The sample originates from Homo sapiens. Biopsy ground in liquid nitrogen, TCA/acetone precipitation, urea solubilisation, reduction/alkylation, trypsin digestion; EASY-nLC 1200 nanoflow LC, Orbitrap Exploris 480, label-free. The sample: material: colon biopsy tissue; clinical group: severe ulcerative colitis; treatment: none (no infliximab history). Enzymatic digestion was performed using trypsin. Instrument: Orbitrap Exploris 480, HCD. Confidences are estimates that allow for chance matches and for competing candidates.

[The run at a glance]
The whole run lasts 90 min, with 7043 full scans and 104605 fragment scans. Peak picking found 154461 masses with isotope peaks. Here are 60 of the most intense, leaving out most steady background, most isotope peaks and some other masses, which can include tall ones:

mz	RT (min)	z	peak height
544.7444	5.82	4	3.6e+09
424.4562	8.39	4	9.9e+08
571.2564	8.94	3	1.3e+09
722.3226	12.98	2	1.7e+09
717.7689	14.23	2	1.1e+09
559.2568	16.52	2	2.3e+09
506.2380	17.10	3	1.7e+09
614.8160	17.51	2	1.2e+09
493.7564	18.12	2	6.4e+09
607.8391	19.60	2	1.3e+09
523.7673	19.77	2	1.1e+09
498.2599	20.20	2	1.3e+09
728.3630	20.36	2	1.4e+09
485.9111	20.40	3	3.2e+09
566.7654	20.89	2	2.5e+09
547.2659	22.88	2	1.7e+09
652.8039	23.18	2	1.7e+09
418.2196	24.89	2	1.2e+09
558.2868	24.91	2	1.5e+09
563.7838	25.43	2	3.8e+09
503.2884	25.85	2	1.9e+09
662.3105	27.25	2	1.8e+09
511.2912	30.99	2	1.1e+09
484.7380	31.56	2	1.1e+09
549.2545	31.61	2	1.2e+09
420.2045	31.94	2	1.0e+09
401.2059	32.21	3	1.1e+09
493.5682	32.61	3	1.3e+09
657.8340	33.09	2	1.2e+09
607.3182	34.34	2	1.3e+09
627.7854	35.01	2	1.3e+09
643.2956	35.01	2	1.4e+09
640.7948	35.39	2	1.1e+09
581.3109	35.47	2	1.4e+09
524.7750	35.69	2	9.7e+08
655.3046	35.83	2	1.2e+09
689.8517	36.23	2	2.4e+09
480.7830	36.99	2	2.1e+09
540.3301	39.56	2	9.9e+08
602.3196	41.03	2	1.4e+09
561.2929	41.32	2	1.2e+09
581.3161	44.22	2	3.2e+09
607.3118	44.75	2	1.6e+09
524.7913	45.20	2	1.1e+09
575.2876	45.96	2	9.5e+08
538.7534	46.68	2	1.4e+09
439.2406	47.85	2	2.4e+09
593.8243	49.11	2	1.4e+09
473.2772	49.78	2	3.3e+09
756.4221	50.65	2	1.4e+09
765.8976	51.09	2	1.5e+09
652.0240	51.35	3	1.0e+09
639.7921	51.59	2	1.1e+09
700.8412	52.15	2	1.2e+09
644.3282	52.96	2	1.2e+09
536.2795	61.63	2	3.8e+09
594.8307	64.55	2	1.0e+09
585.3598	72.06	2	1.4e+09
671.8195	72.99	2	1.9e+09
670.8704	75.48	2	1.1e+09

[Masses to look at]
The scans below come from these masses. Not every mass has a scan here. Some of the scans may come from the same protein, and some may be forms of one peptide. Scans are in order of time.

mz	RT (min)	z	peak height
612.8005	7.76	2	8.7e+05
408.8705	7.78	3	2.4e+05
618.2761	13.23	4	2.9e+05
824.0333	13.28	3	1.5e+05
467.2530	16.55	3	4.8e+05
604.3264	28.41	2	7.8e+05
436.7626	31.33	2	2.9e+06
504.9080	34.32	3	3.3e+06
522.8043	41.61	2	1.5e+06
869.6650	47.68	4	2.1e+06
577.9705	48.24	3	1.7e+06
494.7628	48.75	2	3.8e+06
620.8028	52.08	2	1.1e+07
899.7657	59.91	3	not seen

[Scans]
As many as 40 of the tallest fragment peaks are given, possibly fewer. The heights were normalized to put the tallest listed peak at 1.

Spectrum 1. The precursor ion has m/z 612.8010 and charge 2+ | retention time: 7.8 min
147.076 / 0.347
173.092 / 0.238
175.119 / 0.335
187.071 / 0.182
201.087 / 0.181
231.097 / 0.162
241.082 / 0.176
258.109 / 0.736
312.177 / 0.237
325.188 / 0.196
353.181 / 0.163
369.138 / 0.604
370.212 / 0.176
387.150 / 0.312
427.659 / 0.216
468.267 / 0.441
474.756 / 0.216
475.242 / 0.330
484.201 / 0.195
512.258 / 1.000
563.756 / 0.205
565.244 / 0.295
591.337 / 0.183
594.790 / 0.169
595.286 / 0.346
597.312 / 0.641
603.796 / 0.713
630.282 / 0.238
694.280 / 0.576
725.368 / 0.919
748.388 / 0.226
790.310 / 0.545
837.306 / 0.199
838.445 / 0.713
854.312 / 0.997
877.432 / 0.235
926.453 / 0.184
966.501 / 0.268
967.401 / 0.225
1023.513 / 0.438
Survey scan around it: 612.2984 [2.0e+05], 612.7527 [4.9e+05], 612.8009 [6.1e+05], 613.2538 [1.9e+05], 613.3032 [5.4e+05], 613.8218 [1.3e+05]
Peptide: EEQLQEGVHR
Assignment confidence: high, 99%
Runners-up: n/a
Protein: High affinity immunoglobulin gamma Fc receptor I (FCGR1A, P12314) (or a close relative)
Assignments: 175.12: y1, 187.07: internal-EG, 231.10: a2, 241.08: b2-H2O, 258.11: internal-EQ, 312.18: y2, 369.14: b3-H2O, 387.15: b3, 468.27: y4, 474.76: y8-H2O++, 475.24: y8-NH3++, 597.31: y5, 603.80: prec-H2O++, 725.37: y6, 838.45: y7, 966.50: y8

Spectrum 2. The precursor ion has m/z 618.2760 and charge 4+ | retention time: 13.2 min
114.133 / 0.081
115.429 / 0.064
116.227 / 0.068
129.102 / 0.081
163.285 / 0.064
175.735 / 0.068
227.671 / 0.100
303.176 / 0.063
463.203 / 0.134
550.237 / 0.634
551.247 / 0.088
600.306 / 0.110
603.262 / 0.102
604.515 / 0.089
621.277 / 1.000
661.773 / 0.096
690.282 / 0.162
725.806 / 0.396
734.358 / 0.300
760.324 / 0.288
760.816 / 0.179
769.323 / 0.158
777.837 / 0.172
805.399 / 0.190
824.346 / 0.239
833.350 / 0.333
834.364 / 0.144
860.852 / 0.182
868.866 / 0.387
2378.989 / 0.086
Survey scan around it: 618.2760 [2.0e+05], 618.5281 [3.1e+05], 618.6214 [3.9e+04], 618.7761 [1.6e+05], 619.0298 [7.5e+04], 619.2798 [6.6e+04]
Peptide: NGQIHYDHQNDGASQALASC(cam)QR
Assignment confidence: fairly high, 90%
Runners-up: n/a
Protein: Protein ERGIC-53 (LMAN1, P49257)
Assignments: 303.18: y2, 463.20: y3, 550.24: y4, 603.26: y5-H2O, 621.28: y5, 661.77: b11++, 690.28: b12++, 725.81: b13++, 734.36: y6, 760.32: b14-H2O++, 760.82: b14-NH3++, 769.32: b14++, 805.40: y7, 824.35: b15-H2O++, 833.35: b15++, 868.87: b16++

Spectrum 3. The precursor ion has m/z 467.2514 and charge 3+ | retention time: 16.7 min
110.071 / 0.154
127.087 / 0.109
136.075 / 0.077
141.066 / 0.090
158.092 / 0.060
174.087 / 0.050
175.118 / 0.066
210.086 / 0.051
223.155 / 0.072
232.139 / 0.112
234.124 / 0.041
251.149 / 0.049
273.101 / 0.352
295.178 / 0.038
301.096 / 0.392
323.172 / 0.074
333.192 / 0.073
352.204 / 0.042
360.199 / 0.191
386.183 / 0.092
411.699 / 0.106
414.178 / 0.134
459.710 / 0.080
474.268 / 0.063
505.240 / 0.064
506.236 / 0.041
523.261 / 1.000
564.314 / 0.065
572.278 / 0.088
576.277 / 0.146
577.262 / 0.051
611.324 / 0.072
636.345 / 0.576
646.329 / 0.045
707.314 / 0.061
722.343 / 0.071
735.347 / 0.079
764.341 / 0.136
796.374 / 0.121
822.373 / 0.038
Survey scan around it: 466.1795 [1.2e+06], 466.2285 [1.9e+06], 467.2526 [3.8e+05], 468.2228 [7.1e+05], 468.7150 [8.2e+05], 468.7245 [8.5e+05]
Peptide: HILEAPQHGLER
Assignment confidence: fairly high, 90%
Runners-up: n/a
Protein: FGFR1 oncogene partner 2 (FGFR1OP2, Q9NVK5)
Assignments: 110.07: imm H, 158.09: y1-NH3, 175.12: y1, 223.16: a2, 251.15: b2, 474.27: y4, 564.31: b5, 611.32: y5

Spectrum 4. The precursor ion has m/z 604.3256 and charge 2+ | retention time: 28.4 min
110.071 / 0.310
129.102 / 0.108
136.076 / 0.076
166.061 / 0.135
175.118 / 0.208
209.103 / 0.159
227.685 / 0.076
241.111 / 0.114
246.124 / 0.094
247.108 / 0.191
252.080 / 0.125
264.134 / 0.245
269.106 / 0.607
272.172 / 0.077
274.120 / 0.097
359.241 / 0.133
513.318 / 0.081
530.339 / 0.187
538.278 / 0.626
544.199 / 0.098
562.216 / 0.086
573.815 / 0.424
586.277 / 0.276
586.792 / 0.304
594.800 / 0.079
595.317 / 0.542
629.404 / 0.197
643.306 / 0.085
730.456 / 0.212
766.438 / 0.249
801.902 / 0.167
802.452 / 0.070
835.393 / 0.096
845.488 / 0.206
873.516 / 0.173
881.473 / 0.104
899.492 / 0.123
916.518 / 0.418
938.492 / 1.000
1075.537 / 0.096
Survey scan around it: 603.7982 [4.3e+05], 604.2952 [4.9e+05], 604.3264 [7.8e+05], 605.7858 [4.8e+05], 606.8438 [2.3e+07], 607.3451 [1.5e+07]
Peptide: QYADTVK(carb)ALR
Assignment confidence: fairly high, 90%
Runners-up: n/a
Protein: Monocyte differentiation antigen CD14 (CD14, P08571)
Assignments: 136.08: imm Y, 175.12: y1, 264.13: a2, 274.12: b2-H2O, 359.24: y3, 513.32: y4-NH3, 530.34: y4, 562.22: b5-NH3, 595.32: prec-H2O++, 629.40: y5, 730.46: y6, 845.49: y7, 899.49: y8-NH3, 916.52: y8

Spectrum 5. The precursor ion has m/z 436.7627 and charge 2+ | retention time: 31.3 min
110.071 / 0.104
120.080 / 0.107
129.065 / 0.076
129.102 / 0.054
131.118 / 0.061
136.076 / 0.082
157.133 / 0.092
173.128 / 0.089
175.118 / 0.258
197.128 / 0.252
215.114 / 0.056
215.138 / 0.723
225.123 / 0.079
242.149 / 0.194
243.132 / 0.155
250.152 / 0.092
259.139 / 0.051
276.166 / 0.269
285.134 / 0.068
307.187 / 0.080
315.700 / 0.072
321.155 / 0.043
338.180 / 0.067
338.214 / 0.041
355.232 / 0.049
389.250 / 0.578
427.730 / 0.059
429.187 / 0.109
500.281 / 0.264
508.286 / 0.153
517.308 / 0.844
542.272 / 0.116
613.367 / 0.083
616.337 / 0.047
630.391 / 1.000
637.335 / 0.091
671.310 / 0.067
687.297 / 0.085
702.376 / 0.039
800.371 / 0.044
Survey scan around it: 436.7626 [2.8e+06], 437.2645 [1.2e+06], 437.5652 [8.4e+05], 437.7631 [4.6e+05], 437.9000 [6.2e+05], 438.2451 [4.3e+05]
Peptide: EILQITR
Assignment confidence: high, 98%
Runners-up: n/a
Protein: FGFR1 oncogene partner 2 (FGFR1OP2, Q9NVK5)
Assignments: 175.12: y1, 215.14: a2, 225.12: b2-H2O, 242.15: internal-LQ, 243.13: b2, 250.15: y4-H2O++, 259.14: y2-NH3, 276.17: y2, 307.19: y5-NH3++, 315.70: y5++, 355.23: internal-ILQ, 389.25: y3, 500.28: y4-NH3, 517.31: y4, 613.37: y5-NH3, 630.39: y5

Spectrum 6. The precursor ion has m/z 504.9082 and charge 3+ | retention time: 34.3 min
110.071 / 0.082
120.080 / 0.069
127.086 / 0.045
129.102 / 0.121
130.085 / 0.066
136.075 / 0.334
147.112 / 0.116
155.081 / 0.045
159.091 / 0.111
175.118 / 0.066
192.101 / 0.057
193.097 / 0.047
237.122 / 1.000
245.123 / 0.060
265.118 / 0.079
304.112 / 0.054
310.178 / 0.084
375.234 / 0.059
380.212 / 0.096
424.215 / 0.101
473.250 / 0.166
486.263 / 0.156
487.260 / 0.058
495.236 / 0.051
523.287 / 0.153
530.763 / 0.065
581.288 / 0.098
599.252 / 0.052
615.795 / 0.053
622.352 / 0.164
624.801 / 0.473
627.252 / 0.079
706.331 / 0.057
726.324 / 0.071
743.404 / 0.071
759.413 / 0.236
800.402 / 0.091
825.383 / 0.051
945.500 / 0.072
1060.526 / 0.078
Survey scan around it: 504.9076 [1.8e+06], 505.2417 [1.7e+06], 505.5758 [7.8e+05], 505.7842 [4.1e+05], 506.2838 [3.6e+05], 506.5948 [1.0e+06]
Peptide: TYSTDWHVVNYK
Assignment confidence: high, 99%
Runners-up: n/a
Protein: Dedicator of cytokinesis protein 11 (DOCK11, Q5JSL3)
Assignments: 110.07: imm H, 129.10: y1-H2O, 130.09: y1-NH3, 136.08: imm Y, 147.11: y1, 159.09: imm W, 237.12: a2, 265.12: b2, 304.11: internal-STD, 310.18: y2, 380.21: y6++, 424.22: y3, 473.25: y7++, 523.29: y4, 530.76: y8++, 581.29: y9++, 615.80: y10-H2O++, 622.35: y5, 624.80: y10++, 706.33: y11++, 759.41: y6, 945.50: y7, 1060.53: y8

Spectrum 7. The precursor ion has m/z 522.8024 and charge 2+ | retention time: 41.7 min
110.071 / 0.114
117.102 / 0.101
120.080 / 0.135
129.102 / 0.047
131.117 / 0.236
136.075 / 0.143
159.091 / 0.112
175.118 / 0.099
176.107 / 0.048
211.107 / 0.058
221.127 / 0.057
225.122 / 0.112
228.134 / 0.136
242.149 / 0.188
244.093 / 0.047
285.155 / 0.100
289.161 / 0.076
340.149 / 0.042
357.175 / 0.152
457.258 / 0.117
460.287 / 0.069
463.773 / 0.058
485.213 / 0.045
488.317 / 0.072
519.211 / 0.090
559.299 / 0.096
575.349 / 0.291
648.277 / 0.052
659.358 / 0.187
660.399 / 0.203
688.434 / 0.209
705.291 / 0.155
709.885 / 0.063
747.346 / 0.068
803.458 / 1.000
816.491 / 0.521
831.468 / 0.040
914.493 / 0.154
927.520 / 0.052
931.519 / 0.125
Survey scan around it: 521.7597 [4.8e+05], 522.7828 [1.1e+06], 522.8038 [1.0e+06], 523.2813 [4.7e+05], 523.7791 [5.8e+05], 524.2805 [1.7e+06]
Peptide: LQDLSTIVR
Assignment confidence: high, 99%
Runners-up: n/a
Protein: Collagen alpha-1(XV) chain (COL15A1, P39059)
Assignments: 175.12: y1, 225.12: b2-NH3, 242.15: b2, 244.09: internal-QD, 340.15: b3-NH3, 357.18: b3, 457.26: y8-H2O++, 488.32: y4, 575.35: y5, 688.43: y6, 803.46: y7, 914.49: y8-NH3, 931.52: y8

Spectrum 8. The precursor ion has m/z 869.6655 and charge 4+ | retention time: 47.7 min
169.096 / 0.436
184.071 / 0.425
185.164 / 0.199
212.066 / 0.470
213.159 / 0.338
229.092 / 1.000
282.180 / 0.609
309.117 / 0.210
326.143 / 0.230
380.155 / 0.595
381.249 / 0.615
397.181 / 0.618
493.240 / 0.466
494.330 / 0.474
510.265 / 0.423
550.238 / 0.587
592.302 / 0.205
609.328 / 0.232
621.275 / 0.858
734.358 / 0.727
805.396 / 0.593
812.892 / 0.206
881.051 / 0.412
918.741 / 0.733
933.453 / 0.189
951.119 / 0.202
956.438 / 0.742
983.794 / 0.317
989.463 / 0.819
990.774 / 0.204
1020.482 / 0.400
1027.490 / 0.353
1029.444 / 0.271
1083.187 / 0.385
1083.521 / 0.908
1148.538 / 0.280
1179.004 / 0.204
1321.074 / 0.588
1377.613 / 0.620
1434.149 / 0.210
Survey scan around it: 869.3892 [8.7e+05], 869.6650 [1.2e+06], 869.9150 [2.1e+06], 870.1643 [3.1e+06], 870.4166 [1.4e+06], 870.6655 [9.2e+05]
Against scan 2, this peptide measures about 1005.56 Da heavier. Shared peaks include that scan's y4, y5, y6 and y7.
Peptide: NNPAIVIIGNNGQIHYDHQNDGASQALASC(cam)QR
Assignment confidence: high, 99%
Runners-up: n/a
Protein: Protein ERGIC-53 (LMAN1, P49257)
Assignments: 169.10: internal-PA, 185.16: internal-IV-CO, 212.07: b2-NH3, 213.16: internal-IV, 229.09: b2, 282.18: internal-PAI, 309.12: b3-NH3, 326.14: b3, 380.16: b4-NH3, 381.25: internal-PAIV, 397.18: b4, 493.24: b5-NH3, 494.33: internal-PAIVI, 510.27: b5, 550.24: y4, 592.30: b6-NH3, 609.33: b6, 621.28: y5, 734.36: y6, 805.40: y7, 881.05: y24+++, 918.74: y25+++, 933.45: y8, 956.44: y26+++, 989.46: y27+++, 1020.48: y9, 1029.44: y18++, 1083.19: y30+++, 1083.52: y30+++ iso1, 1148.54: y11, 1321.07: y24++, 1377.61: y13, 1434.15: y26++

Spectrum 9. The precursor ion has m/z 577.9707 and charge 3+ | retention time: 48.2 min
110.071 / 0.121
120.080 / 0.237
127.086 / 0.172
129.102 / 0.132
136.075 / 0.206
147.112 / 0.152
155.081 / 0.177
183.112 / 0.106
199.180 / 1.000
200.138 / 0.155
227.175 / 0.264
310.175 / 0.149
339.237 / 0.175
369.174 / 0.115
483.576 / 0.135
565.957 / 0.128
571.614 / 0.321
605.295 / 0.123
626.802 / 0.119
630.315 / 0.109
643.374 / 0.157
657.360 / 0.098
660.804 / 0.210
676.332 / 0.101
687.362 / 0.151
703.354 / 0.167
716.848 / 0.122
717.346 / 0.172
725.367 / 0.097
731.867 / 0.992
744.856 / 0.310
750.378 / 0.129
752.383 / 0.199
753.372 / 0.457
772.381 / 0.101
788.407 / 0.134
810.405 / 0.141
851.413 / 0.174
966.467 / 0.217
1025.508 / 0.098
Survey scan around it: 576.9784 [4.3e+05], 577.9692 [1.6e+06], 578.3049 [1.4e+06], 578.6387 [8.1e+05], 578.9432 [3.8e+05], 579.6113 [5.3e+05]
Peptide: LLGPVDK(carb)GHDVTFYK
Assignment confidence: fairly high, 85%
Runners-up: n/a
Protein: V-type immunoglobulin domain-containing suppressor of T-cell activation (VSIR, Q9H7M9)
Assignments: 110.07: imm H, 120.08: imm F, 127.09: internal-GP-CO, 129.10: y1-H2O, 136.08: imm Y, 147.11: y1, 155.08: internal-GP, 199.18: a2, 227.18: b2, 310.18: y2, 369.17: internal-GPVD, 483.58: y12+++, 626.80: y10++, 657.36: y5, 676.33: y11++, 703.35: b13-NH3++, 744.86: y13-NH3++, 753.37: y13++, 772.38: y6, 966.47: y8

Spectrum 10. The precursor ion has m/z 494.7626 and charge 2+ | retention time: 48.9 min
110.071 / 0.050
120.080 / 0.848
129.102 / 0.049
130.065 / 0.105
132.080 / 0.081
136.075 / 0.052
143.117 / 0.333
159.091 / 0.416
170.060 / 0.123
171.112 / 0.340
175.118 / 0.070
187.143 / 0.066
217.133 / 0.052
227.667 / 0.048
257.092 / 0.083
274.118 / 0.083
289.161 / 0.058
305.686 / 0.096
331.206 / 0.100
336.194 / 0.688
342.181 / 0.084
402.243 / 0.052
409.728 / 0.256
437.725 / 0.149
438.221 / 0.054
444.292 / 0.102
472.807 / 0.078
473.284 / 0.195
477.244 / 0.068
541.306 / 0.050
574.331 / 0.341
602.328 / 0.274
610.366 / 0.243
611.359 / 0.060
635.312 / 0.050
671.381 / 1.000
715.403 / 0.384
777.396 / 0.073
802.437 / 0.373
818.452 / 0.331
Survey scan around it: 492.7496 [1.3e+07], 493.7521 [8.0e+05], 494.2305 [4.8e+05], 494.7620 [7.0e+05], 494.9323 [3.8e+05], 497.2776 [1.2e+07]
Peptide: WSLEALNR
Assignment confidence: high, 99%
Runners-up: n/a
Protein: Rab-like protein 3 (RABL3, Q5HYI8)
Assignments: 159.09: imm W, 175.12: y1, 274.12: b2, 289.16: y2, 402.24: y3, 473.28: y4, 602.33: y5, 715.40: y6, 802.44: y7

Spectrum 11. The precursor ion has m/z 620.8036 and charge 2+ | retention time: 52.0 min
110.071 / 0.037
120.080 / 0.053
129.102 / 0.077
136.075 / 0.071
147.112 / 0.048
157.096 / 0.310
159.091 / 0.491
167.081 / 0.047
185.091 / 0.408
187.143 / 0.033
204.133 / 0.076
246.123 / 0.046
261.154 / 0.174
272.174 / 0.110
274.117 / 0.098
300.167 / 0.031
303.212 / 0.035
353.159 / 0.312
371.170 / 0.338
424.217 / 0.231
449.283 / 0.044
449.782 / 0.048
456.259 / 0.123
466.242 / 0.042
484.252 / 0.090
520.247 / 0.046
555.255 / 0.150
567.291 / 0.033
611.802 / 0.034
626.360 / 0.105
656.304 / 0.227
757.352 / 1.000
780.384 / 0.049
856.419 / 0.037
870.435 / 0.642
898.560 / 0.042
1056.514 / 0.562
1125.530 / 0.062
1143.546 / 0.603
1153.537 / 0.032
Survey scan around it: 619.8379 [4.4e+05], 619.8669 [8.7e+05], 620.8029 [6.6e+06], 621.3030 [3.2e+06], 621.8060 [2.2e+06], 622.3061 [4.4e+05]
Peptide: PSWITTMYGGK
Assignment confidence: high, 99%
Runners-up: n/a
Protein: Lysosomal Pro-X carboxypeptidase (PRCP, P42785)
Assignments: 129.10: y1-H2O, 136.08: imm Y, 147.11: y1, 157.10: a2, 159.09: imm W, 167.08: b2-H2O, 185.09: b2, 204.13: y2, 246.12: internal-SW-CO, 261.15: y3, 272.17: internal-WI-CO, 274.12: internal-SW, 300.17: internal-WI, 353.16: b3-H2O, 371.17: b3, 424.22: y4, 456.26: a4, 466.24: b4-H2O, 484.25: b4, 520.25: y9-NH3++, 555.26: y5, 567.29: b5-H2O, 611.80: prec-H2O++, 656.30: y6, 757.35: y7, 870.44: y8, 1056.51: y9, 1125.53: y10-H2O, 1143.55: y10

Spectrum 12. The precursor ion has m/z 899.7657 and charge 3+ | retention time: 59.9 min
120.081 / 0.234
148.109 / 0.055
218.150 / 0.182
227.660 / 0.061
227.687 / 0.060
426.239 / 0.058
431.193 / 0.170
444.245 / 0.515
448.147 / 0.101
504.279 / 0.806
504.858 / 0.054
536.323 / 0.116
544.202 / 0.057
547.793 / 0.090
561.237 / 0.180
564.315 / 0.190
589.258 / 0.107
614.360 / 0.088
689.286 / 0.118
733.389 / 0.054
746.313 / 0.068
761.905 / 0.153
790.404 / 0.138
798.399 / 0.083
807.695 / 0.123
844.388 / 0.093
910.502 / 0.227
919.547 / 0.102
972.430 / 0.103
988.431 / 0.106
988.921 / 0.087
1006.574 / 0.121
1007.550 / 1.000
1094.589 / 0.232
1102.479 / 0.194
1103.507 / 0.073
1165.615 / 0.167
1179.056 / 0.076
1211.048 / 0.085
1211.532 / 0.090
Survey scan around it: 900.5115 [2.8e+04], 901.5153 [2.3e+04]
Peptide: MDSNIQGIENPGFEASPPAQGIPEAK
Assignment confidence: high, 99%
Runners-up: n/a
Protein: V-type immunoglobulin domain-containing suppressor of T-cell activation (VSIR, Q9H7M9)
Assignments: 120.08: imm F, 218.15: y2, 426.24: y4-H2O, 431.19: internal-PGFE, 444.25: y4, 448.15: b4, 504.28: y10++, 544.20: b5-NH3, 547.79: y11++, 561.24: b5, 564.32: internal-PPAQGI, 589.26: internal-PGFEAS, 614.36: y6, 689.29: b6, 746.31: b7, 798.40: y16++, 910.50: y9, 988.43: b9, 1007.55: y10, 1094.59: y11, 1102.48: b10, 1165.62: y12

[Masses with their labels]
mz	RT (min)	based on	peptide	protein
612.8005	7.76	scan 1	EEQLQEGVHR	FCGR1A (or a close relative)
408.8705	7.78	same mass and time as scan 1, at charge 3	EEQLQEGVHR	FCGR1A (or a close relative)
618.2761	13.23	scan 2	NGQIHYDHQNDGASQALASC(cam)QR	LMAN1
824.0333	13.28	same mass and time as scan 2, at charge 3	NGQIHYDHQNDGASQALASC(cam)QR	LMAN1
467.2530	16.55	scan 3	HILEAPQHGLER	FGFR1OP2
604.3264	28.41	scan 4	QYADTVK(carb)ALR	CD14
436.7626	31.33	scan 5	EILQITR	FGFR1OP2
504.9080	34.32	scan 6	TYSTDWHVVNYK	DOCK11
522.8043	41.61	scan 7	LQDLSTIVR	COL15A1
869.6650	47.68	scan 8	NNPAIVIIGNNGQIHYDHQNDGASQALASC(cam)QR	LMAN1
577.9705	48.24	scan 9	LLGPVDK(carb)GHDVTFYK	VSIR
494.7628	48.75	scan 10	WSLEALNR	RABL3
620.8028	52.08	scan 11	PSWITTMYGGK	PRCP
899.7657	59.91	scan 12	MDSNIQGIENPGFEASPPAQGIPEAK	VSIR

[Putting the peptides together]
- Scans 2 and 8: 2 peptides of Protein ERGIC-53 (LMAN1, P49257). These scans cover residues 161-192 of its 510 residues.
- Scans 3 and 5: 2 peptides of FGFR1 oncogene partner 2 (FGFR1OP2, Q9NVK5). These scans cover residues 151-162 and 216-222 of its 253 residues.
- Scans 9 and 12: 2 peptides of V-type immunoglobulin domain-containing suppressor of T-cell activation (VSIR, Q9H7M9). These scans cover residues 56-70 and 233-258 of its 311 residues.